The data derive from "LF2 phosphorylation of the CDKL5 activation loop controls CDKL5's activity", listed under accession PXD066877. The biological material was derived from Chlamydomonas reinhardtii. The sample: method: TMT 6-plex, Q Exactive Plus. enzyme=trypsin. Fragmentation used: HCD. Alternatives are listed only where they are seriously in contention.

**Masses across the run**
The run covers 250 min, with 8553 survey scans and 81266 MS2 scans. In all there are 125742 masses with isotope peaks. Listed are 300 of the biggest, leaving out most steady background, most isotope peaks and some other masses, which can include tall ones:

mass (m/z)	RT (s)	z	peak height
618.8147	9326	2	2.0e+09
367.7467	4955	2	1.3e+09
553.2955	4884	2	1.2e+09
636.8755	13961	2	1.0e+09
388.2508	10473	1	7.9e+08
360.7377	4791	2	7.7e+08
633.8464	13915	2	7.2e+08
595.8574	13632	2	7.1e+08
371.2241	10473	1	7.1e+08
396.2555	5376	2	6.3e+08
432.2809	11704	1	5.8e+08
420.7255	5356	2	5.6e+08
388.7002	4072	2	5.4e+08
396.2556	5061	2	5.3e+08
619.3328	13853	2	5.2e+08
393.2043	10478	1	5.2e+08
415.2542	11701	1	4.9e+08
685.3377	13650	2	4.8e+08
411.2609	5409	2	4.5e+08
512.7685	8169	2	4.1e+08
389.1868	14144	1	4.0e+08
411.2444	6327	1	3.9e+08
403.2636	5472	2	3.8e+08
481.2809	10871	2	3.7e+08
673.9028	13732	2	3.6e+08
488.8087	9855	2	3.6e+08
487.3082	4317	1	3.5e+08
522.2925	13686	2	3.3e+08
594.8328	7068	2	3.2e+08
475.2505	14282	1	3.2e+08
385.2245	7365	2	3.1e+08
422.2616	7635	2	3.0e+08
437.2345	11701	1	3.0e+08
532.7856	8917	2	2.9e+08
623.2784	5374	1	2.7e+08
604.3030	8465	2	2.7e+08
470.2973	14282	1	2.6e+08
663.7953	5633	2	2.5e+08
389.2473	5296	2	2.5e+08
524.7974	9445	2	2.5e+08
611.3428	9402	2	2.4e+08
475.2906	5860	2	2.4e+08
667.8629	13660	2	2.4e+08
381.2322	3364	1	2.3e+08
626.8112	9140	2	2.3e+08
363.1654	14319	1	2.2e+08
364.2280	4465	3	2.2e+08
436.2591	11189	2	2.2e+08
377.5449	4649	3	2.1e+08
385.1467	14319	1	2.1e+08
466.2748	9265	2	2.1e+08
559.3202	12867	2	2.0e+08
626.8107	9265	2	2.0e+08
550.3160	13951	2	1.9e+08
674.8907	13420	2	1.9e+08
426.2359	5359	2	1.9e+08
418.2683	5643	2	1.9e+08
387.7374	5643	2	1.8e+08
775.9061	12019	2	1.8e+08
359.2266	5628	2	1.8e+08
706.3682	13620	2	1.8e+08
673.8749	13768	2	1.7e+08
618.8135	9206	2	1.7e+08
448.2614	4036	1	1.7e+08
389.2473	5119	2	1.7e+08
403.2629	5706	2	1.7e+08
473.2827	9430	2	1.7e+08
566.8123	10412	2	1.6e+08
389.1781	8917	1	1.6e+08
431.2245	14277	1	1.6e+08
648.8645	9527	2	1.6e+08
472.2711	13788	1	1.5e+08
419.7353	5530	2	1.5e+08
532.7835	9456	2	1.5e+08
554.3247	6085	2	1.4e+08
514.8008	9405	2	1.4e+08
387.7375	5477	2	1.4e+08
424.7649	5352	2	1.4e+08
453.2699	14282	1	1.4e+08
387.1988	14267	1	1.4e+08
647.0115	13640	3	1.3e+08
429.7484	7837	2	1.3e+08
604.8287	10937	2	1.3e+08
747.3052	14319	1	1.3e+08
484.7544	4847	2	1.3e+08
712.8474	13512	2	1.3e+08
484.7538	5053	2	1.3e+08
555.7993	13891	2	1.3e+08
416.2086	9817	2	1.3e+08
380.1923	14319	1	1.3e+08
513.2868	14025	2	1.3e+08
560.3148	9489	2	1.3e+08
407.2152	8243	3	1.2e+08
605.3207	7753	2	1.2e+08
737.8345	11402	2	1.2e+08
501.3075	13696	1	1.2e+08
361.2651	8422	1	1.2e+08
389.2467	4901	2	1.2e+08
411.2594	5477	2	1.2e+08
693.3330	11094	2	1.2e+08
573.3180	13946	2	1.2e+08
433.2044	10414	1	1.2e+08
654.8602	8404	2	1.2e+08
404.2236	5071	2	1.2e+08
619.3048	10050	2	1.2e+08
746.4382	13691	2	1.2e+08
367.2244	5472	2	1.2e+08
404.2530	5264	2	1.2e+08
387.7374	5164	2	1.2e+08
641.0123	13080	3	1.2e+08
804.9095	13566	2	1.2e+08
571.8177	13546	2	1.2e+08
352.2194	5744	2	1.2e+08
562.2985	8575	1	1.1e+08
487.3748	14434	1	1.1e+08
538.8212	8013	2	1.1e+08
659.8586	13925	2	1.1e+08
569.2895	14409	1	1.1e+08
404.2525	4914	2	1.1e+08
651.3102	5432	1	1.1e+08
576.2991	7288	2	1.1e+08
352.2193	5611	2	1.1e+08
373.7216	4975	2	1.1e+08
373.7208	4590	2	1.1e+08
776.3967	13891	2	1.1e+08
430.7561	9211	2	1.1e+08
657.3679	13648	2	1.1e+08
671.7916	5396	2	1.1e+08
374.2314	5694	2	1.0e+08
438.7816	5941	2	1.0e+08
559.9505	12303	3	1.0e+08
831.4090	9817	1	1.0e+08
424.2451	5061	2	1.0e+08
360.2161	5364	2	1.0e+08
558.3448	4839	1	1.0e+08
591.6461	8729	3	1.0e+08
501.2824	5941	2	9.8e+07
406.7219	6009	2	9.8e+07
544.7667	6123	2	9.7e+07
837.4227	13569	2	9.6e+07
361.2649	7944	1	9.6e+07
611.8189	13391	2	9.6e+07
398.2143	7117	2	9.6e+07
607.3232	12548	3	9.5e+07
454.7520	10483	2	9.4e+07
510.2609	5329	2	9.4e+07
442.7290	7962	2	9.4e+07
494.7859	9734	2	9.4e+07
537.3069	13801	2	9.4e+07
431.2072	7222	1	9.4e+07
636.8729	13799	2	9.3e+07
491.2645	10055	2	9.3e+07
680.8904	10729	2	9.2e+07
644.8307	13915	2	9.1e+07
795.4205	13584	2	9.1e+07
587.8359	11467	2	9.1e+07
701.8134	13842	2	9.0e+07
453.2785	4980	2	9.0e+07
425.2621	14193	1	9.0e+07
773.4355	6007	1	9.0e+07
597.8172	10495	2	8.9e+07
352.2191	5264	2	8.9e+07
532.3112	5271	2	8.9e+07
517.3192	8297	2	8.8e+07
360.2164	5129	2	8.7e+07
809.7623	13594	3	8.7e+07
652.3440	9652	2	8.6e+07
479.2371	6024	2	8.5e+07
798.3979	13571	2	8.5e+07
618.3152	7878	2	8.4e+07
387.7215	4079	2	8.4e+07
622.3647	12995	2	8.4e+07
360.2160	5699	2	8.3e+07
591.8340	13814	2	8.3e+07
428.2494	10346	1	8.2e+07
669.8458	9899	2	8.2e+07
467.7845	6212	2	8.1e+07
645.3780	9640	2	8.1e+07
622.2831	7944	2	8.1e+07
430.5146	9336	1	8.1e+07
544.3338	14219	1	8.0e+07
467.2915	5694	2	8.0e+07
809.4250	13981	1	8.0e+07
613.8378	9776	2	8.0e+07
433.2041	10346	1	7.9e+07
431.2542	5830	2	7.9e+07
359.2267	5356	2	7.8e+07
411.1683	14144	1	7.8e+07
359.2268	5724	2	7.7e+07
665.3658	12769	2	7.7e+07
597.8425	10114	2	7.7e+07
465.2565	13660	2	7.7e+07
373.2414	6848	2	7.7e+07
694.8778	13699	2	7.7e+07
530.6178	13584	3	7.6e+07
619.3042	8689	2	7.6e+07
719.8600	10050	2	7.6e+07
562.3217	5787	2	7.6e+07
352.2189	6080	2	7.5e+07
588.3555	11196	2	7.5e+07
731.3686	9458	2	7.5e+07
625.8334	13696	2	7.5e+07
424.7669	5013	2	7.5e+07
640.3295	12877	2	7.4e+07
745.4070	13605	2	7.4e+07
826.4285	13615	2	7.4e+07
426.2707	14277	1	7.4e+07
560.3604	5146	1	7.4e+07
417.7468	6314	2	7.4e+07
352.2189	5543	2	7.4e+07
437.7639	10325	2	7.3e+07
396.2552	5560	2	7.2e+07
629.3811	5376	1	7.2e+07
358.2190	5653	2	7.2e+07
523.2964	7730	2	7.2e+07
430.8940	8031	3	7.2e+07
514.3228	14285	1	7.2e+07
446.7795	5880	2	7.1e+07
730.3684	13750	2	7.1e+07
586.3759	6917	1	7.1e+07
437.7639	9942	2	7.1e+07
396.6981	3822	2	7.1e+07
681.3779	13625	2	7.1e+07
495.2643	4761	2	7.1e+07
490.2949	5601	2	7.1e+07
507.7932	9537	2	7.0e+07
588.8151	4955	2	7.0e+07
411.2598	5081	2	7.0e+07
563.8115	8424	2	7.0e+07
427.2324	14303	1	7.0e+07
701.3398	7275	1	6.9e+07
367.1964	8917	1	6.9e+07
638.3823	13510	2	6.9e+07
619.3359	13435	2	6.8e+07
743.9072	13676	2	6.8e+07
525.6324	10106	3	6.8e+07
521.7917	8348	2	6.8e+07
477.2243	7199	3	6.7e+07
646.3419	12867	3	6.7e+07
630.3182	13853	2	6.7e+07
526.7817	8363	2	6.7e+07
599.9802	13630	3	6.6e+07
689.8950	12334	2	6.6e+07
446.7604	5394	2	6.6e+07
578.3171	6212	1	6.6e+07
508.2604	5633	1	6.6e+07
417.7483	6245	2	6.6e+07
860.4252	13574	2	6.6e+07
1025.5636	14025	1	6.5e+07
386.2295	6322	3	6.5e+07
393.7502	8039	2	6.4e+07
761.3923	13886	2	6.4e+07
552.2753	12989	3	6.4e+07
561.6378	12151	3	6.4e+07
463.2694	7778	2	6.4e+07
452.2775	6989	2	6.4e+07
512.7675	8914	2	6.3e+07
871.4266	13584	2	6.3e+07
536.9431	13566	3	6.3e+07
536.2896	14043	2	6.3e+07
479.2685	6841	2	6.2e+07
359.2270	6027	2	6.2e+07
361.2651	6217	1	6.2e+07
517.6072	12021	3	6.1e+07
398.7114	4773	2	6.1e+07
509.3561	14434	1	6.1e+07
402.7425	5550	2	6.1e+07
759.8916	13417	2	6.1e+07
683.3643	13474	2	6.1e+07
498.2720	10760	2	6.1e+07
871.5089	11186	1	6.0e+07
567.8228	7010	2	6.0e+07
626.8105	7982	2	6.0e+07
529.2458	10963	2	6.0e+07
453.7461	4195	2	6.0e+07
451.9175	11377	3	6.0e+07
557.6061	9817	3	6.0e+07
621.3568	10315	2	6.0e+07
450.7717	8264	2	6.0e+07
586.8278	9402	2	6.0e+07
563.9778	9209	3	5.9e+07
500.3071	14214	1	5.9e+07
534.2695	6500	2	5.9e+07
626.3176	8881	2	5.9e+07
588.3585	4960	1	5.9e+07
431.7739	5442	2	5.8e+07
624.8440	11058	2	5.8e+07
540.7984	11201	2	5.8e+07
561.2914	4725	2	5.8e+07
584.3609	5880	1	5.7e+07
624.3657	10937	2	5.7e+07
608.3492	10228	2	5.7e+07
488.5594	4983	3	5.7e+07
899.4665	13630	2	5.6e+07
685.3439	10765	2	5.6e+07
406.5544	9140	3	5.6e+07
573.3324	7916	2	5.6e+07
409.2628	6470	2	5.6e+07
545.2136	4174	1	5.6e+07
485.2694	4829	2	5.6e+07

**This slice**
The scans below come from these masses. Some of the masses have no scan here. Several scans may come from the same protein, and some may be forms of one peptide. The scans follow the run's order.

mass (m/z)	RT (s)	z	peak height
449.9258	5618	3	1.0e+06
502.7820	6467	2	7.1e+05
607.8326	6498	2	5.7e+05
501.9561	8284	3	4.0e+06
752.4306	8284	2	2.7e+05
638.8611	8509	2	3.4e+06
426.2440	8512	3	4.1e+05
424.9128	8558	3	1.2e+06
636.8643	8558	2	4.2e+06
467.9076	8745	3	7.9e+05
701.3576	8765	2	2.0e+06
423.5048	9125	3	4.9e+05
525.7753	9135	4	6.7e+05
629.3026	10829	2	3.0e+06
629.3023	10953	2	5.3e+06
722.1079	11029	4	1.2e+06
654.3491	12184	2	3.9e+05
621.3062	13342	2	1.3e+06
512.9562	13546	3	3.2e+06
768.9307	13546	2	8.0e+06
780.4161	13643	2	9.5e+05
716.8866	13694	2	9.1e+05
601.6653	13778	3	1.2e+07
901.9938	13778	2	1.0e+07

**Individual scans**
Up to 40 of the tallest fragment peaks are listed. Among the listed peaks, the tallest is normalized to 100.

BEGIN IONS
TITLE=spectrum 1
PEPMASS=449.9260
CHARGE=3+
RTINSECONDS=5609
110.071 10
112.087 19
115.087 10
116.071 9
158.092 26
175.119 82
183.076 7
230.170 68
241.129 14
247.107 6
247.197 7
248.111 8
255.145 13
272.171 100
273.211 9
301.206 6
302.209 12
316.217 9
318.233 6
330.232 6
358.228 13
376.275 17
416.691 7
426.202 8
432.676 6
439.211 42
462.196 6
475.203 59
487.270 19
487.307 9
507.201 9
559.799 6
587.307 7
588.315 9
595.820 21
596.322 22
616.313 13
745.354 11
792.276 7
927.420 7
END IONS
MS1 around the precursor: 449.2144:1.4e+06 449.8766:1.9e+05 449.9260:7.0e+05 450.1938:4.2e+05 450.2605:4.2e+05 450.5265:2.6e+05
Fragment ions: 175.119 (y(1)+) | 302.209 (y(3)++) | 358.228 (b(1)+) | 487.270 (b(2)+) | 616.313 (b(3)+) | 745.354 (b(4)+) | 158.092 (y(1)-NH3+) | 330.232 (a(1)+) | 588.315 (a(3)+) | 112.087 (imm. R-NH3) | 230.170 (whole tag)
Candidates:
1. (tmt)-QEEEAK(tmt)R: 65%
Protein: Kinesin-like protein FLA10 (FLA10, P46869), if the peptide is right

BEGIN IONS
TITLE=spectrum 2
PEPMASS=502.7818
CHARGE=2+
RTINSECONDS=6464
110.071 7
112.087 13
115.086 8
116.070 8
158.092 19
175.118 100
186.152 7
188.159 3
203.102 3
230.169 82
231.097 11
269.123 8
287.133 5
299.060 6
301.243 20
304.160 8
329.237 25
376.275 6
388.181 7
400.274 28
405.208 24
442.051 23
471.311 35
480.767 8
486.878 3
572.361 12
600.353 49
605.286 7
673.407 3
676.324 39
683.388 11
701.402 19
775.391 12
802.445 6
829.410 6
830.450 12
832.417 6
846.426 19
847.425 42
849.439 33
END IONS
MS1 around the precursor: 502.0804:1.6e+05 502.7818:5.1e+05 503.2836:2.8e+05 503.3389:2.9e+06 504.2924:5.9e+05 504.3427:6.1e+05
Fragment ions: 175.118 (y(1)+) | 304.160 (y(2)+) | 405.208 (y(3)+) | 605.286 (y(5)+) | 676.324 (y(6)+) | 329.237 (b(1)+) | 400.274 (b(2)+) | 471.311 (b(3)+) | 600.353 (b(4)+) | 701.402 (b(5)+) | 830.450 (b(6)+) | 158.092 (y(1)-NH3+) | 287.133 (y(2)-NH3+) | 388.181 (y(3)-NH3+) | 683.388 (b(5)-H2O+) | 301.243 (a(1)+) | 572.361 (a(4)+) | 673.407 (a(5)+) | 802.445 (a(6)+) | 203.102 (int. ET-CO) | 231.097 (int. ET) | 112.087 (imm. R-NH3) | 230.169 (whole tag)
Candidates:
1. (tmt)-VAAETER: 99%
Protein: Uncharacterized protein (CHLRE_08g371000v5, A0A2K3DH78)

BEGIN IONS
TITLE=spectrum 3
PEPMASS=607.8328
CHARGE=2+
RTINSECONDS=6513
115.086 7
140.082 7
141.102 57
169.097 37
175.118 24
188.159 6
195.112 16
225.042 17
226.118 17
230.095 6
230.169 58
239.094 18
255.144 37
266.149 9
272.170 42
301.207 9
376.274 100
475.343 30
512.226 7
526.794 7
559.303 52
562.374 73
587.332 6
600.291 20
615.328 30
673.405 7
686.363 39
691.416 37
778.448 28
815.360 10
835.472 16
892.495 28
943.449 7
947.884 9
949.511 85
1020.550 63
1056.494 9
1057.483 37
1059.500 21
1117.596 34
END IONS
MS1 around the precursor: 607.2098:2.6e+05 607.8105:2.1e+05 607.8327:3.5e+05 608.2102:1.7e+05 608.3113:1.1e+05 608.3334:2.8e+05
Fragment ions: 376.274 (y(1)+) | 475.343 (y(2)+) | 562.374 (y(3)+) | 691.416 (y(4)+) | 778.448 (y(5)+) | 835.472 (y(6)+) | 892.495 (y(7)+) | 949.511 (y(8)+) | 1020.550 (y(9)+) | 1117.596 (y(10)+) | 559.303 (y(10)++) | 195.112 (b(2)+) | 266.149 (b(3)+) | 673.405 (y(4)-H2O+) | 141.102 (int. PA-CO) | 169.097 (int. PA) | 226.118 (int. PAG) | 230.169 (whole tag)
Candidates:
1. PPAGGGSESVK(tmt): 99%
Protein: Kinesin-like protein FLA10 (FLA10, P46869)

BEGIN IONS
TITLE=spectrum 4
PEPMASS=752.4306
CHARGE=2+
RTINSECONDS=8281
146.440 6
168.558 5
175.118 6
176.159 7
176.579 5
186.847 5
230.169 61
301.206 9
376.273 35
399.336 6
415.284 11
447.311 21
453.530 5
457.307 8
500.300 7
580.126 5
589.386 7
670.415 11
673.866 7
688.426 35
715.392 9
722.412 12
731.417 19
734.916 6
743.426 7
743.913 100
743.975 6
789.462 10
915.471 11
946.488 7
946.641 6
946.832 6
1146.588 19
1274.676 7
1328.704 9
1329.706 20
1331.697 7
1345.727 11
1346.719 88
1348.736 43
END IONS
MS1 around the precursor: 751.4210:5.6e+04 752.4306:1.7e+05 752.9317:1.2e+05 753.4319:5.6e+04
Fragment ions: 376.273 (y(1)+) | 447.311 (y(2)+) | 589.386 (y(4)+) | 789.462 (y(6)+) | 301.206 (b(1)+) | 457.307 (b(2)+) | 715.392 (b(4)+) | 915.471 (b(6)+) | 743.426 (precursor-H2O++) | 743.913 (precursor-NH3++) | 230.169 (whole tag)
Candidates:
1. (tmt)-AREEAEAAAK(tmt): 99%
Protein: Kinesin-like protein FLA10 (FLA10, P46869)

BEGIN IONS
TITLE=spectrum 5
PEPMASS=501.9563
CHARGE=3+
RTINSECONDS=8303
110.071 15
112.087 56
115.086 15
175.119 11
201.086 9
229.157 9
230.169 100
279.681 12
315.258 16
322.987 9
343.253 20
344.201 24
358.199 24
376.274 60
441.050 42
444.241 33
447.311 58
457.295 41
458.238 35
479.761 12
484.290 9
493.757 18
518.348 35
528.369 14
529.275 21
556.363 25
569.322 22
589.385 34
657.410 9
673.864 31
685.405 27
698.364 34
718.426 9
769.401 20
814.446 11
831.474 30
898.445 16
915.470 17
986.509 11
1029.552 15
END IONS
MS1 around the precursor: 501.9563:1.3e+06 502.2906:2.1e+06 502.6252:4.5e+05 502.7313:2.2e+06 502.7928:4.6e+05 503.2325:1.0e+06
The same neutral mass as scan 4, at another charge and at about the same time. Recurring here: scan 4's b(6)+, y(1)+, y(2)+ and y(4)+.
Fragment ions: 376.274 (y(1)+) | 447.311 (y(2)+) | 518.348 (y(3)+) | 589.385 (y(4)+) | 718.426 (y(5)+) | 229.157 (b(2)++) | 358.199 (b(4)++) | 915.470 (b(6)+) | 458.238 (b(6)++) | 986.509 (b(7)+) | 493.757 (b(7)++) | 529.275 (b(8)++) | 569.322 (b(3)-NH3+) | 698.364 (b(4)-NH3+) | 769.401 (b(5)-NH3+) | 898.445 (b(6)-NH3+) | 201.086 (int. EA) | 112.087 (imm. R-NH3) | 230.169 (whole tag)
Candidates:
1. (tmt)-AREEAEAAAK(tmt): 99%
Protein: Kinesin-like protein FLA10 (FLA10, P46869)

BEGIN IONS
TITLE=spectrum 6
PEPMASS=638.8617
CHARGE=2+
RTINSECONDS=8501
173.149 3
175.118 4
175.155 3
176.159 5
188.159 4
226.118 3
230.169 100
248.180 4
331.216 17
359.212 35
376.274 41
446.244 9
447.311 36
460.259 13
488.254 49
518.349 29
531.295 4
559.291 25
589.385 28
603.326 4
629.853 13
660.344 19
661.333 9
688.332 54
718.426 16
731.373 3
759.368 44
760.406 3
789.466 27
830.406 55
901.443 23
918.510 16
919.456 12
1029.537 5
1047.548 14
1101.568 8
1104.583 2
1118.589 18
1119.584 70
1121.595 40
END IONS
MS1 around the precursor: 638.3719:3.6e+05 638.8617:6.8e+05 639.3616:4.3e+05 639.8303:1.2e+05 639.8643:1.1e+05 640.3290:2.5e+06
Compared with scan 4, the neutral mass is about 227.14 Da lighter. The peaks in common include scan 4's y(1)+, y(2)+, y(4)+ and y(6)+. Moved by the same mass: that scan's b(4)+ to 488.254 (b(2)+ here), b(6)+ to 688.332 (b(4)+ here).
Fragment ions: 376.274 (y(1)+) | 447.311 (y(2)+) | 518.349 (y(3)+) | 589.385 (y(4)+) | 718.426 (y(5)+) | 789.466 (y(6)+) | 918.510 (y(7)+) | 359.212 (b(1)+) | 488.254 (b(2)+) | 559.291 (b(3)+) | 688.332 (b(4)+) | 759.368 (b(5)+) | 830.406 (b(6)+) | 901.443 (b(7)+) | 331.216 (a(1)+) | 460.259 (a(2)+) | 531.295 (a(3)+) | 731.373 (a(5)+) | 629.853 (precursor-H2O++) | 230.169 (whole tag)
Candidates:
1. (tmt)-EEAEAAAK(tmt): 99%
Protein: Kinesin-like protein FLA10 (FLA10, P46869)

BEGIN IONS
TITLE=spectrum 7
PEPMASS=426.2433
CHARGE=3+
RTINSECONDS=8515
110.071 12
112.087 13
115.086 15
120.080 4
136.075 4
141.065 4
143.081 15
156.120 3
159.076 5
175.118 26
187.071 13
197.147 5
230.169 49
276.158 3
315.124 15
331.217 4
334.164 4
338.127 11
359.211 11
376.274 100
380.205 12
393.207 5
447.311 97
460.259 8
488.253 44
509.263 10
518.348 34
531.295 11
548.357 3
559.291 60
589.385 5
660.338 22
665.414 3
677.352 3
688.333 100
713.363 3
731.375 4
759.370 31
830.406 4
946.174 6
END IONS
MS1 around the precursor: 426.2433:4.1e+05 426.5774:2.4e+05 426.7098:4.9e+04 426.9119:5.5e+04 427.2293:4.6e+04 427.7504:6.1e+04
The same neutral mass as scan 6, in a different charge state and at about the same time. Recurring here: scan 6's b(3)+, b(4)+, b(5)+, b(6)+, y(1)+, y(2)+, y(3)+ and y(4)+.
Fragment ions: 376.274 (y(1)+) | 447.311 (y(2)+) | 518.348 (y(3)+) | 589.385 (y(4)+) | 359.211 (b(1)+) | 488.253 (b(2)+) | 559.291 (b(3)+) | 688.333 (b(4)+) | 759.370 (b(5)+) | 830.406 (b(6)+) | 331.217 (a(1)+) | 460.259 (a(2)+) | 531.295 (a(3)+) | 660.338 (a(4)+) | 731.375 (a(5)+) | 115.086 (int. AA-CO) | 143.081 (int. AA) | 230.169 (whole tag)
Candidates:
1. (tmt)-EEAEAAAK(tmt): 99%
Protein: Kinesin-like protein FLA10 (FLA10, P46869)

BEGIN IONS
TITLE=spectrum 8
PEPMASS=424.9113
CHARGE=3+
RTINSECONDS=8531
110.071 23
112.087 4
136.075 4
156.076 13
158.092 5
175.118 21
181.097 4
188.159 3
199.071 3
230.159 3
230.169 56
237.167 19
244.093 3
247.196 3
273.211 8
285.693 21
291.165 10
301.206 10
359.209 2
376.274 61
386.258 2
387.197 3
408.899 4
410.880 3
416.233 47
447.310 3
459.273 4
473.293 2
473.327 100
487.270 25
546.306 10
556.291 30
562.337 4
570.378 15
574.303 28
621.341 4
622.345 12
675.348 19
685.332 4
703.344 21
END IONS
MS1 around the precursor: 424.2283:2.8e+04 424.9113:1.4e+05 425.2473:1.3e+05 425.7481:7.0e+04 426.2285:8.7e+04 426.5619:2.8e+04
Fragment ions: 376.274 (y(1)+) | 473.327 (y(2)+) | 237.167 (y(2)++) | 570.378 (y(3)+) | 285.693 (y(3)++) | 301.206 (b(1)+) | 416.233 (b(2)+) | 487.270 (b(3)+) | 574.303 (b(4)+) | 703.344 (b(5)+) | 556.291 (b(4)-H2O+) | 685.332 (b(5)-H2O+) | 273.211 (a(1)+) | 459.273 (a(3)+) | 546.306 (a(4)+) | 675.348 (a(5)+) | 230.169 (whole tag)
Candidates:
1. (tmt)-ADASEPPK(tmt): 99%
Protein: Kinesin-like protein FLA10 (FLA10, P46869)

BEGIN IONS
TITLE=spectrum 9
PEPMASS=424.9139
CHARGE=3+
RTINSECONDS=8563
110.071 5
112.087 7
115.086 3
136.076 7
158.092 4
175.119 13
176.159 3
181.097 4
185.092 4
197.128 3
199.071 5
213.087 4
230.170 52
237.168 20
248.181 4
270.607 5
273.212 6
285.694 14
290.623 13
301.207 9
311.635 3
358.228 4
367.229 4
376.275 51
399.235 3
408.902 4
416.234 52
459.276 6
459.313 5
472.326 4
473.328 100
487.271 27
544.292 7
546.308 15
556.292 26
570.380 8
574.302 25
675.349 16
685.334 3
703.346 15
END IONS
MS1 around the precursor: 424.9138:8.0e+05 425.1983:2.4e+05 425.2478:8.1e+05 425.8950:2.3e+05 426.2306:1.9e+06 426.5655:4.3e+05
Same precursor as scan 8. Recurring here: scan 8's b(3)+, b(4)+, b(5)+, y(1)+, y(2)+, y(2)++, y(3)+ and y(3)++.
Fragment ions: 376.275 (y(1)+) | 473.328 (y(2)+) | 237.168 (y(2)++) | 570.380 (y(3)+) | 285.694 (y(3)++) | 301.207 (b(1)+) | 416.234 (b(2)+) | 487.271 (b(3)+) | 574.302 (b(4)+) | 703.346 (b(5)+) | 556.292 (b(4)-H2O+) | 685.334 (b(5)-H2O+) | 273.212 (a(1)+) | 459.276 (a(3)+) | 546.308 (a(4)+) | 675.349 (a(5)+) | 230.170 (whole tag)
Candidates:
1. (tmt)-ADASEPPK(tmt): 90%
Protein: Kinesin-like protein FLA10 (FLA10, P46869)

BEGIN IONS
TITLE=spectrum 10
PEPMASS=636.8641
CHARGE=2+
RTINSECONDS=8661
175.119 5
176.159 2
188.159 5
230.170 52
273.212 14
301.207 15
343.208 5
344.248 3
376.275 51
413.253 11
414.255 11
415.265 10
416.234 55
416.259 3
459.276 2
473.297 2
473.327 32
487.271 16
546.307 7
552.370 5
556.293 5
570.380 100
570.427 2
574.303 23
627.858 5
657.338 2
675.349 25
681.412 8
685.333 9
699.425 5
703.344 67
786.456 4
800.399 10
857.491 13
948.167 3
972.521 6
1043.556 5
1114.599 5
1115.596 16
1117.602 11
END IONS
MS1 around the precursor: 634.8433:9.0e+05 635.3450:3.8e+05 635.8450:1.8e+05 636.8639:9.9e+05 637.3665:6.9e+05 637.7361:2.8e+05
The same neutral mass as scan 8, at another charge, but 2 min later. Shared peaks include scan 8's b(1)+, b(2)+, b(3)+, b(4)+, b(5)+, y(1)+, y(2)+ and y(3)+.
Fragment ions: 376.275 (y(1)+) | 473.327 (y(2)+) | 570.380 (y(3)+) | 699.425 (y(4)+) | 786.456 (y(5)+) | 857.491 (y(6)+) | 972.521 (y(7)+) | 301.207 (b(1)+) | 416.234 (b(2)+) | 487.271 (b(3)+) | 574.303 (b(4)+) | 703.344 (b(5)+) | 800.399 (b(6)+) | 552.370 (y(3)-H2O+) | 681.412 (y(4)-H2O+) | 556.293 (b(4)-H2O+) | 685.333 (b(5)-H2O+) | 273.212 (a(1)+) | 459.276 (a(3)+) | 546.307 (a(4)+) | 675.349 (a(5)+) | 627.858 (precursor-H2O++) | 230.170 (whole tag)
Candidates:
1. (tmt)-ADASEPPK(tmt): 99%
Protein: Kinesin-like protein FLA10 (FLA10, P46869)

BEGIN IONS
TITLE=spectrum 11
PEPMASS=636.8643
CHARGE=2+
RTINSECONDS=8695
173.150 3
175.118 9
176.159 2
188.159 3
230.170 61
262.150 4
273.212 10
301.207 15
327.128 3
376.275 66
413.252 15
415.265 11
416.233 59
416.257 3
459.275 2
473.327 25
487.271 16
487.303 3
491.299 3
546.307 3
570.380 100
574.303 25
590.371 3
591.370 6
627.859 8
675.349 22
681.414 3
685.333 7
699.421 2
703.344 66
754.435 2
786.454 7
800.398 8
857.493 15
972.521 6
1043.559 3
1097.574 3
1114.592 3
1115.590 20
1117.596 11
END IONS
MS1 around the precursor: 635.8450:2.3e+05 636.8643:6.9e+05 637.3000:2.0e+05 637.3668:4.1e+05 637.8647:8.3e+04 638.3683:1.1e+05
The same precursor as scan 10. The peaks in common include scan 10's b(6)+, y(1)+, y(2)+, y(3)+, y(4)+, y(5)+, y(6)+ and y(7)+.
Fragment ions: 376.275 (y(1)+) | 473.327 (y(2)+) | 570.380 (y(3)+) | 699.421 (y(4)+) | 786.454 (y(5)+) | 857.493 (y(6)+) | 972.521 (y(7)+) | 301.207 (b(1)+) | 416.233 (b(2)+) | 487.271 (b(3)+) | 574.303 (b(4)+) | 703.344 (b(5)+) | 800.398 (b(6)+) | 681.414 (y(4)-H2O+) | 685.333 (b(5)-H2O+) | 273.212 (a(1)+) | 459.275 (a(3)+) | 546.307 (a(4)+) | 675.349 (a(5)+) | 627.859 (precursor-H2O++) | 230.170 (whole tag)
Candidates:
1. (tmt)-ADASEPPK(tmt): 99%
Protein: Kinesin-like protein FLA10 (FLA10, P46869)

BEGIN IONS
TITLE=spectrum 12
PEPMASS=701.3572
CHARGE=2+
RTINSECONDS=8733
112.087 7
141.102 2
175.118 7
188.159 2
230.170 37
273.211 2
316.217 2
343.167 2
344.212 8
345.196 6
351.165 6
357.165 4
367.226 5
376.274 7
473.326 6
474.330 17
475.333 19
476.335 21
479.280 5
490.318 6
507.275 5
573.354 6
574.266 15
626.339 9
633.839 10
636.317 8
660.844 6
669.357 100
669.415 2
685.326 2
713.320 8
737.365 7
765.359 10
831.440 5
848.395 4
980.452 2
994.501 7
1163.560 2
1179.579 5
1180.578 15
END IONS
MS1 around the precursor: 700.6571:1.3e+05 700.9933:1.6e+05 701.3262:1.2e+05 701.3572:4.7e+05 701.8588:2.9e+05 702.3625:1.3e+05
Fragment ions: 376.274 (y(1)+) | 490.318 (y(2)+) | 344.212 (b(1)+) | 507.275 (b(2)+) | 636.317 (b(3)+) | 765.359 (b(4)+) | 573.354 (y(3)-CH4SO+) | 831.440 (y(5)-CH4SO+) | 994.501 (y(6)-CH4SO+) | 848.395 (b(5)-CH4SO+) | 316.217 (a(1)+) | 479.280 (a(2)+) | 737.365 (a(4)+) | 669.357 (precursor-CH4SO++) | 230.170 (whole tag)
Candidates:
1. (tmt)-NYEEM(ox)NK(tmt): 90%
Protein: Kinesin-like protein FLA10 (FLA10, P46869)

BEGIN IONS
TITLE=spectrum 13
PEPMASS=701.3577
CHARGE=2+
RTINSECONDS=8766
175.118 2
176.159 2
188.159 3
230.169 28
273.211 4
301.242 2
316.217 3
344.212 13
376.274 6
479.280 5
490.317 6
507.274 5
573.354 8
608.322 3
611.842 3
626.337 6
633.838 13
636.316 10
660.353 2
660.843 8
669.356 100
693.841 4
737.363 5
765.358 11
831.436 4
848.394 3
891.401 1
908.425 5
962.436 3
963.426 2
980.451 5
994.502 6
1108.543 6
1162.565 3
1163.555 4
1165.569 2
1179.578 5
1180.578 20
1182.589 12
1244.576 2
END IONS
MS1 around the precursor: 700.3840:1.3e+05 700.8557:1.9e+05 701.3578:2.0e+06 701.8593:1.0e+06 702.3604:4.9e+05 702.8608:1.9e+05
The same precursor as scan 12. Recurring here: scan 12's b(1)+, b(2)+, b(3)+, b(4)+, y(1)+ and y(2)+.
Fragment ions: 376.274 (y(1)+) | 490.317 (y(2)+) | 344.212 (b(1)+) | 507.274 (b(2)+) | 636.316 (b(3)+) | 765.358 (b(4)+) | 573.354 (y(3)-CH4SO+) | 831.436 (y(5)-CH4SO+) | 994.502 (y(6)-CH4SO+) | 848.394 (b(5)-CH4SO+) | 962.436 (b(6)-CH4SO+) | 316.217 (a(1)+) | 479.280 (a(2)+) | 608.322 (a(3)+) | 737.363 (a(4)+) | 669.356 (precursor-CH4SO++) | 230.169 (whole tag)
Candidates:
1. (tmt)-NYEEM(ox)NK(tmt): 90%
Protein: Kinesin-like protein FLA10 (FLA10, P46869)

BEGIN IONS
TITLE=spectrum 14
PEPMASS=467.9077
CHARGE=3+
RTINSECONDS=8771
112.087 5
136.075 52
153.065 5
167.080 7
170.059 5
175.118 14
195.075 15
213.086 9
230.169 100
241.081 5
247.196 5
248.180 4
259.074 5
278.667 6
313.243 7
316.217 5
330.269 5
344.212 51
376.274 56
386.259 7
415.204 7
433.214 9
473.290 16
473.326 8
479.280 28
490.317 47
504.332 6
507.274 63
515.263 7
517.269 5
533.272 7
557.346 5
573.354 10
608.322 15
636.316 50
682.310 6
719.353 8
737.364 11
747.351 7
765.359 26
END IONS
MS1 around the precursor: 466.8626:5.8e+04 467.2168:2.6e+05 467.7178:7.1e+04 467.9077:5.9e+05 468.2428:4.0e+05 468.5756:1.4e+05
Same neutral mass as scan 13, at another charge and at about the same time. Recurring here: that scan's b(1)+, b(2)+, b(3)+, b(4)+, y(1)+ and y(2)+.
Fragment ions: 376.274 (y(1)+) | 490.317 (y(2)+) | 344.212 (b(1)+) | 507.274 (b(2)+) | 636.316 (b(3)+) | 765.359 (b(4)+) | 473.290 (y(2)-NH3+) | 573.354 (y(3)-CH4SO+) | 747.351 (b(4)-H2O+) | 316.217 (a(1)+) | 479.280 (a(2)+) | 608.322 (a(3)+) | 737.364 (a(4)+) | 136.075 (imm. Y) | 230.169 (whole tag)
Candidates:
1. (tmt)-NYEEM(ox)NK(tmt): 95%
Protein: Kinesin-like protein FLA10 (FLA10, P46869)

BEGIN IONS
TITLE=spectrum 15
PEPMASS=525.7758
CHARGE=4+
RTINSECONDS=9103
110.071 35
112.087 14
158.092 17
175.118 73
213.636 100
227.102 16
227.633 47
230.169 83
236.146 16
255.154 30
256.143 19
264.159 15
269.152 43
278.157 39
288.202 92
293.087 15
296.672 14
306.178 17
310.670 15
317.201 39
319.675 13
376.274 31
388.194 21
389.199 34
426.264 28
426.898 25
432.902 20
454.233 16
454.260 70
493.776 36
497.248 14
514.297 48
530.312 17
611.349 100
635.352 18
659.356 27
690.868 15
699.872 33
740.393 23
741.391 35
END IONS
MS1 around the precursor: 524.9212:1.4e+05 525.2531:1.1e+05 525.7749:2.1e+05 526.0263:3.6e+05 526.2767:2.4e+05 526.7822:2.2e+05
Fragment ions: 175.118 (y(1)+) | 288.202 (y(2)+) | 514.297 (y(4)+) | 611.349 (y(5)+) | 306.178 (y(5)++) | 740.393 (y(6)+) | 635.352 (y(9)++) | 699.872 (y(10)++) | 317.201 (b(1)+) | 454.260 (b(2)+) | 227.633 (b(2)++) | 278.157 (b(3)++) | 454.233 (b(8)+++) | 497.248 (b(9)+++) | 158.092 (y(1)-NH3+) | 690.868 (y(10)-H2O++) | 269.152 (b(3)-H2O++) | 426.264 (a(2)+) | 227.102 (int. EP) | 530.312 (int. GK(tmt)D) | 659.356 (int. EGK(tmt)D) | 110.071 (imm. H) | 112.087 (imm. R-NH3) | 230.169 (whole tag)
Candidates:
1. (tmt)-SHTM(ox)EGK(tmt)DEPPELR: 99%
Protein: Kinesin-like protein FLA10 (FLA10, P46869)

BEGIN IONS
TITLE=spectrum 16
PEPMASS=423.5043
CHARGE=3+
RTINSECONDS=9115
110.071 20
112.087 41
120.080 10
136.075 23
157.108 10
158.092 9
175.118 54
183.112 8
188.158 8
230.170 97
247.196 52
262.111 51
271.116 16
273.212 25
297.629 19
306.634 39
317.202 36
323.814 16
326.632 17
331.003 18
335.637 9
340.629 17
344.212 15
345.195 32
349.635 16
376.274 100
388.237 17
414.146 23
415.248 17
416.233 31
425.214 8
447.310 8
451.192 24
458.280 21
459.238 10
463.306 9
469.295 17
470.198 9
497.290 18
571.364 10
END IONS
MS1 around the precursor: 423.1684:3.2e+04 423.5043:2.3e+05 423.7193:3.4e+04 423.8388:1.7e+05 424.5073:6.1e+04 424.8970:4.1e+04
Fragment ions: nothing assigned
Candidates: no confident match

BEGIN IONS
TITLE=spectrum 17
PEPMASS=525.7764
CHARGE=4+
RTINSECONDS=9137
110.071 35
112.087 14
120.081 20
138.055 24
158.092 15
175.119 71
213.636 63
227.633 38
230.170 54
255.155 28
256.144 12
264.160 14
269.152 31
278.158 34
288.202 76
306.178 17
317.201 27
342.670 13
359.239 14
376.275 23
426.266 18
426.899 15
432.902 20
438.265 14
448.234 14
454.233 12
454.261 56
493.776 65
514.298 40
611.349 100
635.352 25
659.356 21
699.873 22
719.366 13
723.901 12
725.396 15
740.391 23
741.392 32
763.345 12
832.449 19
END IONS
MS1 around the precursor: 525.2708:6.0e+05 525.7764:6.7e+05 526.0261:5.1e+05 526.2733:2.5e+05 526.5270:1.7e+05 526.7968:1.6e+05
The same precursor as scan 15. The peaks in common include scan 15's y(1)+, y(2)+, y(4)+, y(5)+, y(5)++, y(6)+, y(9)++ and y(10)++.
Fragment ions: 175.119 (y(1)+) | 288.202 (y(2)+) | 514.298 (y(4)+) | 611.349 (y(5)+) | 306.178 (y(5)++) | 740.391 (y(6)+) | 635.352 (y(9)++) | 699.873 (y(10)++) | 317.201 (b(1)+) | 454.261 (b(2)+) | 227.633 (b(2)++) | 278.158 (b(3)++) | 454.233 (b(8)+++) | 158.092 (y(1)-NH3+) | 269.152 (b(3)-H2O++) | 342.670 (b(4)-H2O++) | 426.266 (a(2)+) | 659.356 (int. EGK(tmt)D) | 110.071 (imm. H) | 112.087 (imm. R-NH3) | 230.170 (whole tag)
Candidates:
1. (tmt)-SHTM(ox)EGK(tmt)DEPPELR: 99%
Protein: Kinesin-like protein FLA10 (FLA10, P46869)

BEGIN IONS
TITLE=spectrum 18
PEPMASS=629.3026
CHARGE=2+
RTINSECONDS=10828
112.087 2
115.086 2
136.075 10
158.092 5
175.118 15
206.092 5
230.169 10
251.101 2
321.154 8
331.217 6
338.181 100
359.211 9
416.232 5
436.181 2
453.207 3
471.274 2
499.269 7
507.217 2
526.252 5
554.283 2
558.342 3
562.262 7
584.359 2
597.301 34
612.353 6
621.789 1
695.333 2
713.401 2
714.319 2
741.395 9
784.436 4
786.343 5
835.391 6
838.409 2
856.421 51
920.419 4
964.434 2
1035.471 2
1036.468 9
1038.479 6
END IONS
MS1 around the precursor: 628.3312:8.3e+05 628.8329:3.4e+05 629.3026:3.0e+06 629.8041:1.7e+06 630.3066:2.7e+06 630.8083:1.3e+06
Fragment ions: 175.118 (y(1)+) | 338.181 (y(2)+) | 453.207 (y(3)+) | 695.333 (y(5)+) | 359.211 (b(1)+) | 416.232 (b(2)+) | 920.419 (b(6)+) | 158.092 (y(1)-NH3+) | 321.154 (y(2)-NH3+) | 436.181 (y(3)-NH3+) | 835.391 (y(7)-CH4SO+) | 499.269 (b(3)-CH4SO+) | 612.353 (b(4)-CH4SO+) | 741.395 (b(5)-CH4SO+) | 856.421 (b(6)-CH4SO+) | 331.217 (a(1)+) | 597.301 (precursor-CH4SO++) | 112.087 (imm. R-NH3) | 136.075 (imm. Y) | 230.169 (whole tag)
Candidates:
1. (tmt)-EGM(ox)LEDYR: 99%
Protein: Kinesin-like protein FLA10 (FLA10, P46869)

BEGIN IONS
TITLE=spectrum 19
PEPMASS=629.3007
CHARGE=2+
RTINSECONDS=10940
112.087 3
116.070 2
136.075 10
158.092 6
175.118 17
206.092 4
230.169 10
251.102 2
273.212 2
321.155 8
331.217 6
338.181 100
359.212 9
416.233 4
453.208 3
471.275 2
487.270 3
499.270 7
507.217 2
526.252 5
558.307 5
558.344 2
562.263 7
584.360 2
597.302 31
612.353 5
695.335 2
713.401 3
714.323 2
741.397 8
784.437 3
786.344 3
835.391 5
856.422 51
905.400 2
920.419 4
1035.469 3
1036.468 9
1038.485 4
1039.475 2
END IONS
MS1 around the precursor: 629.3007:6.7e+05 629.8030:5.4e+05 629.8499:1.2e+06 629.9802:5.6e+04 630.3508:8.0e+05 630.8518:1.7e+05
Same precursor as scan 18, but 2 min later. Shared peaks include scan 18's b(1)+, b(2)+, b(6)+, y(1)+, y(2)+, y(3)+ and y(5)+.
Fragment ions: 175.118 (y(1)+) | 338.181 (y(2)+) | 453.208 (y(3)+) | 695.335 (y(5)+) | 359.212 (b(1)+) | 416.233 (b(2)+) | 920.419 (b(6)+) | 158.092 (y(1)-NH3+) | 321.155 (y(2)-NH3+) | 835.391 (y(7)-CH4SO+) | 499.270 (b(3)-CH4SO+) | 612.353 (b(4)-CH4SO+) | 741.397 (b(5)-CH4SO+) | 856.422 (b(6)-CH4SO+) | 331.217 (a(1)+) | 597.302 (precursor-CH4SO++) | 112.087 (imm. R-NH3) | 136.075 (imm. Y) | 230.169 (whole tag)
Candidates:
1. (tmt)-EGM(ox)LEDYR: 99%
Protein: Kinesin-like protein FLA10 (FLA10, P46869)

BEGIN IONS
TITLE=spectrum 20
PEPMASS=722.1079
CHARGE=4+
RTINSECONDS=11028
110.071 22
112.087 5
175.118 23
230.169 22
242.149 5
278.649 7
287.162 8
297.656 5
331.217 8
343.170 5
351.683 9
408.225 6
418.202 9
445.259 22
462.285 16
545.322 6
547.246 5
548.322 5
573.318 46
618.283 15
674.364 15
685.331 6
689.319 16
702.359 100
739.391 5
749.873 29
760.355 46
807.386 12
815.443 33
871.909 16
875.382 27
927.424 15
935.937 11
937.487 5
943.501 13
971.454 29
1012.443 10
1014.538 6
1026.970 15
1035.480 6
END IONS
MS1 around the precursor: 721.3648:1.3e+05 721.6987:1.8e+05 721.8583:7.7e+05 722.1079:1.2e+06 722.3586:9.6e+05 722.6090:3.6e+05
Fragment ions: 175.118 (y(1)+) | 418.202 (y(3)+) | 547.246 (y(4)+) | 618.283 (y(5)+) | 689.319 (y(6)+) | 760.355 (y(7)+) | 875.382 (y(8)+) | 1012.443 (y(9)+) | 749.873 (y(11)++) | 807.386 (y(12)++) | 871.909 (y(13)++) | 935.937 (y(14)++) | 971.454 (y(15)++) | 1035.480 (y(16)++) | 331.217 (b(1)+) | 445.259 (b(2)+) | 573.318 (b(3)+) | 702.359 (b(4)+) | 815.443 (b(5)+) | 943.501 (b(6)+) | 1014.538 (b(7)+) | 927.424 (y(14)-NH3++) | 1026.970 (y(16)-NH3++) | 685.331 (b(4)-NH3+) | 545.322 (a(3)+) | 674.364 (a(4)+) | 242.149 (int. LQ) | 739.391 (int. DK(tmt)EH) | 110.071 (imm. H) | 112.087 (imm. R-NH3) | 230.169 (whole tag)
Candidates:
1. (tmt)-TNQELQAQEDK(tmt)EHDAAAENER with an M+1 precursor: 99%
Protein: Kinesin-like protein FLA10 (FLA10, P46869)

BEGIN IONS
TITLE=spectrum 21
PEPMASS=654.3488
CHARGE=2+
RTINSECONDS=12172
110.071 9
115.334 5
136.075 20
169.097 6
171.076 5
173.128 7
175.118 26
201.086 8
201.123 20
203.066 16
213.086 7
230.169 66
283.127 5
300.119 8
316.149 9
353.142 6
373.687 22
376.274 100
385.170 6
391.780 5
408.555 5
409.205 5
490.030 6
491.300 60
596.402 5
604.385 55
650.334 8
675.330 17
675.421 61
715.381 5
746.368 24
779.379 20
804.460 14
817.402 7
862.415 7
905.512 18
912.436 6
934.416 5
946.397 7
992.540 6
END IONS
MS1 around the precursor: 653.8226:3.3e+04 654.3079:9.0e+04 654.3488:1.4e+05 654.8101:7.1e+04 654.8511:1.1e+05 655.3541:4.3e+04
Fragment ions: 376.274 (y(1)+) | 491.300 (y(2)+) | 604.385 (y(3)+) | 675.421 (y(4)+) | 804.460 (y(5)+) | 905.512 (y(6)+) | 992.540 (y(7)+) | 203.066 (b(2)+) | 316.149 (b(3)+) | 385.170 (b(4)-H2O+) | 173.128 (int. IS-CO) | 201.086 (int. EA) | 201.123 (int. IS) | 230.169 (whole tag)
Candidates:
1. SDISTEALDK(tmt): 99%
Protein: Kinesin-like protein FLA10 (FLA10, P46869)

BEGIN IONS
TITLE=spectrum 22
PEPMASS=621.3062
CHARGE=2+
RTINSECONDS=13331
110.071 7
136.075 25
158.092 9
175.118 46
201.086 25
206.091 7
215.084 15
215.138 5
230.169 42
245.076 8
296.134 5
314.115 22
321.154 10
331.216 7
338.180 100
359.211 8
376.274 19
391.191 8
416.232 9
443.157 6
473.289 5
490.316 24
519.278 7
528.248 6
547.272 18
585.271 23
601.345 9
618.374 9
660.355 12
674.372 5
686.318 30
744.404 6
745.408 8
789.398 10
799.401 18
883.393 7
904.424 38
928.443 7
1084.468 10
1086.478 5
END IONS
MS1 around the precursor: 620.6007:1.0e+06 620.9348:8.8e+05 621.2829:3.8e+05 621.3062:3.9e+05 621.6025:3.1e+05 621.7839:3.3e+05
Compared with scan 19, the neutral mass is about 15.99 Da lighter. The peaks in common include scan 19's b(1)+, b(2)+, y(1)+ and y(2)+. Moved by the same mass: scan 19's b(6)+ to 904.424.
Fragment ions: 175.118 (y(1)+) | 338.180 (y(2)+) | 883.393 (y(7)+) | 359.211 (b(1)+) | 416.232 (b(2)+) | 547.272 (b(3)+) | 660.355 (b(4)+) | 789.398 (b(5)+) | 904.424 (b(6)+) | 158.092 (y(1)-NH3+) | 321.154 (y(2)-NH3+) | 331.216 (a(1)+) | 519.278 (a(3)+) | 245.076 (int. ED) | 136.075 (imm. Y) | 230.169 (whole tag)
Candidates:
1. (tmt)-EGMLEDYR: 99%
Protein: Kinesin-like protein FLA10 (FLA10, P46869)

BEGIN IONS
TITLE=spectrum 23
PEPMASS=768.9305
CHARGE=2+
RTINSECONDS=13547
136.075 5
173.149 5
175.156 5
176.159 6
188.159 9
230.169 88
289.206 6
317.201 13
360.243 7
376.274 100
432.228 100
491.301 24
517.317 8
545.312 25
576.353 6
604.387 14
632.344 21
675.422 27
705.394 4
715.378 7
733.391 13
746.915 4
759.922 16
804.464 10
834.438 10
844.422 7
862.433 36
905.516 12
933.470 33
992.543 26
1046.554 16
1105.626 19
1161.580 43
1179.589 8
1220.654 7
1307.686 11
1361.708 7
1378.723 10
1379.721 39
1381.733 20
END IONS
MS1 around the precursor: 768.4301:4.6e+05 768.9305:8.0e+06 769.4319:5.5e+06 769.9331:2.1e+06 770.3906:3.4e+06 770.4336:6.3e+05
Against scan 21, this peptide measures about 229.16 Da heavier. The peaks in common include that scan's y(1)+, y(2)+, y(3)+, y(4)+, y(5)+, y(6)+ and y(7)+. Moved by the same mass: scan 21's b(2)+ to 432.228, b(3)+ to 545.312.
Fragment ions: 376.274 (y(1)+) | 491.301 (y(2)+) | 604.387 (y(3)+) | 675.422 (y(4)+) | 804.464 (y(5)+) | 905.516 (y(6)+) | 992.543 (y(7)+) | 1105.626 (y(8)+) | 1220.654 (y(9)+) | 317.201 (b(1)+) | 432.228 (b(2)+) | 545.312 (b(3)+) | 632.344 (b(4)+) | 733.391 (b(5)+) | 862.433 (b(6)+) | 933.470 (b(7)+) | 1046.554 (b(8)+) | 1161.580 (b(9)+) | 715.378 (b(5)-H2O+) | 844.422 (b(6)-H2O+) | 289.206 (a(1)+) | 517.317 (a(3)+) | 705.394 (a(5)+) | 834.438 (a(6)+) | 759.922 (precursor-H2O++) | 230.169 (whole tag)
Candidates:
1. (tmt)-SDISTEALDK(tmt): 99%
Protein: Kinesin-like protein FLA10 (FLA10, P46869)

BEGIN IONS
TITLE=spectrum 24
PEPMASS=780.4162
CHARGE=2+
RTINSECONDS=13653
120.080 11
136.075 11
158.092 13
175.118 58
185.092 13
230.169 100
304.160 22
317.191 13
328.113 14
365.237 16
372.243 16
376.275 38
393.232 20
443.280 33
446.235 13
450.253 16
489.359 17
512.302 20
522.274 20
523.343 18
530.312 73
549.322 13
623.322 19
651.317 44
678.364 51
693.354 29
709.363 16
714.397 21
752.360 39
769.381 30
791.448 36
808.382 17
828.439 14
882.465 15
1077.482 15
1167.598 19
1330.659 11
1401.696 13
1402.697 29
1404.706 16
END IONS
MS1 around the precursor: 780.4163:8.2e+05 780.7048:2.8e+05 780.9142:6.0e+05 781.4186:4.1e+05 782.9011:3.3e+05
Fragment ions: 175.118 (y(1)+) | 317.191 (y(3)+) | 446.235 (y(4)+) | 769.381 (y(7)+) | 882.465 (y(8)+) | 1167.598 (y(11)+) | 393.232 (b(1)+) | 450.253 (b(2)+) | 549.322 (b(3)+) | 678.364 (b(4)+) | 791.448 (b(5)+) | 158.092 (y(1)-NH3+) | 752.360 (y(7)-NH3+) | 365.237 (a(1)+) | 136.075 (imm. Y) | 230.169 (whole tag)
Candidates:
1. (tmt)-YGVELPPEEAAR: 99%
Protein: Uncharacterized protein (CHLRE_08g371000v5, A0A2K3DH78)

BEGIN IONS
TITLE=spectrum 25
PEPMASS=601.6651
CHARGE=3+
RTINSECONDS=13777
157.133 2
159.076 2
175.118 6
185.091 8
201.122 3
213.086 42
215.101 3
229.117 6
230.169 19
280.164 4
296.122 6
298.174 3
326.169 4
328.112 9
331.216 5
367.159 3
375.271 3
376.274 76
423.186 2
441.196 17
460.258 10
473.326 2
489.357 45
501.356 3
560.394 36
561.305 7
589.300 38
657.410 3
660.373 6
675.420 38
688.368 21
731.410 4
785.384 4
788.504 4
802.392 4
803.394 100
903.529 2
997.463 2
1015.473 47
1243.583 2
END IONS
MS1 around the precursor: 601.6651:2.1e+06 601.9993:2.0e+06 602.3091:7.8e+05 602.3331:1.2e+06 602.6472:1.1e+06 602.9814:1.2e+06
Fragment ions: 376.274 (y(1)+) | 489.357 (y(2)+) | 560.394 (y(3)+) | 675.420 (y(4)+) | 788.504 (y(5)+) | 903.529 (y(6)+) | 331.216 (b(1)+) | 460.258 (b(2)+) | 589.300 (b(3)+) | 688.368 (b(4)+) | 803.394 (b(5)+) | 1015.473 (b(7)+) | 1243.583 (b(9)+) | 657.410 (y(4)-H2O+) | 785.384 (b(5)-H2O+) | 997.463 (b(7)-H2O+) | 561.305 (a(3)+) | 660.373 (a(4)+) | 185.091 (int. DP-CO) | 201.122 (int. EV-CO) | 213.086 (int. DP) | 215.101 (int. VD) | 229.117 (int. EV) | 326.169 (int. PDI) | 328.112 (int. DPD) | 441.196 (int. EVDP) | 230.169 (whole tag)
Candidates:
1. (tmt)-TEEVDPDIDAIK(tmt): 99%
Protein: Kinesin-like protein FLA10 (FLA10, P46869)

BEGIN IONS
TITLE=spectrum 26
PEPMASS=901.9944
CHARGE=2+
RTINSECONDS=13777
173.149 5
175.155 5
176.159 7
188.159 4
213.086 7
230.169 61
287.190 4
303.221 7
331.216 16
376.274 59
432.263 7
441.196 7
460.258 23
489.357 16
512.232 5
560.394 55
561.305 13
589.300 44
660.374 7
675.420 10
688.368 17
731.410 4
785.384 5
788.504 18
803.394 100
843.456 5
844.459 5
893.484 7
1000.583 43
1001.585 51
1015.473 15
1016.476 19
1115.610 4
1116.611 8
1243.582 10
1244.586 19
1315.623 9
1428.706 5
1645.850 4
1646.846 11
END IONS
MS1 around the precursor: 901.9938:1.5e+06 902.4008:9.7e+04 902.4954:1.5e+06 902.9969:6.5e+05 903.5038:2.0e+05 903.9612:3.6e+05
Same neutral mass as scan 25, at another charge and at about the same time. The peaks in common include that scan's b(5)+, b(7)+, b(9)+, y(1)+, y(2)+, y(3)+, y(4)+ and y(5)+.
Fragment ions: 376.274 (y(1)+) | 489.357 (y(2)+) | 560.394 (y(3)+) | 675.420 (y(4)+) | 788.504 (y(5)+) | 1000.583 (y(7)+) | 1115.610 (y(8)+) | 331.216 (b(1)+) | 460.258 (b(2)+) | 589.300 (b(3)+) | 688.368 (b(4)+) | 803.394 (b(5)+) | 1015.473 (b(7)+) | 1243.582 (b(9)+) | 785.384 (b(5)-H2O+) | 303.221 (a(1)+) | 432.263 (a(2)+) | 561.305 (a(3)+) | 660.374 (a(4)+) | 213.086 (int. DP) | 441.196 (int. EVDP) | 512.232 (int. PDIDA) | 230.169 (whole tag) | 1001.585 (y(7)+ iso1) | 1016.476 (b(7)+ iso1)
Candidates:
1. (tmt)-TEEVDPDIDAIK(tmt): 99%
Protein: Kinesin-like protein FLA10 (FLA10, P46869)

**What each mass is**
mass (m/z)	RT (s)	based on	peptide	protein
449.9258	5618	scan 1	(tmt)-QEEEAK(tmt)R (uncertain)	FLA10, if the peptide is right
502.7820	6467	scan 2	(tmt)-VAAETER	Uncharacterized protein (A0A2K3DH78)
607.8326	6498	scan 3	PPAGGGSESVK(tmt)	FLA10
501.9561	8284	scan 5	(tmt)-AREEAEAAAK(tmt)	FLA10
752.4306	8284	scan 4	(tmt)-AREEAEAAAK(tmt)	FLA10
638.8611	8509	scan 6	(tmt)-EEAEAAAK(tmt)	FLA10
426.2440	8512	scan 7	(tmt)-EEAEAAAK(tmt)	FLA10
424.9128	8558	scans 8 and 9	(tmt)-ADASEPPK(tmt)	FLA10
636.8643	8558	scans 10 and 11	(tmt)-ADASEPPK(tmt)	FLA10
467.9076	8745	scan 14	(tmt)-NYEEM(ox)NK(tmt)	FLA10
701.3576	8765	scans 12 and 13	(tmt)-NYEEM(ox)NK(tmt)	FLA10
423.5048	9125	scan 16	no label	-
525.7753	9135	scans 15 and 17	(tmt)-SHTM(ox)EGK(tmt)DEPPELR	FLA10
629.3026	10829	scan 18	(tmt)-EGM(ox)LEDYR	FLA10
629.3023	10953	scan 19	(tmt)-EGM(ox)LEDYR	FLA10
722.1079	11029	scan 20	(tmt)-TNQELQAQEDK(tmt)EHDAAAENER with an M+1 precursor	FLA10
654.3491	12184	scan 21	SDISTEALDK(tmt)	FLA10
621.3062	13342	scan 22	(tmt)-EGMLEDYR	FLA10
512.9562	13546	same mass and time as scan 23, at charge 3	(tmt)-SDISTEALDK(tmt)	FLA10
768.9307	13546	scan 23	(tmt)-SDISTEALDK(tmt)	FLA10
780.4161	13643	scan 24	(tmt)-YGVELPPEEAAR	Uncharacterized protein (A0A2K3DH78)
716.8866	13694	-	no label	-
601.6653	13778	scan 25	(tmt)-TEEVDPDIDAIK(tmt)	FLA10
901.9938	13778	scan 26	(tmt)-TEEVDPDIDAIK(tmt)	FLA10

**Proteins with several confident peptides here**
- Scans 2 and 24: 2 peptides of Uncharacterized protein (CHLRE_08g371000v5, A0A2K3DH78). These scans cover residues 136-142 and 480-491 of its 1320 residues.
- Scans 3, 4, 5, 6, 7, 8, 9, 10, 11, 12, 13, 14, 15, 17, 18, 19, 20, 21, 22, 23, 25 and 26: 10 peptides of Kinesin-like protein FLA10 (FLA10, P46869). These scans cover residues 2-12, 49-56, 104-117, 188-194, 410-421, 434-453, 605-612 and 664-684 of its 786 residues. Scan 1 may belong here too.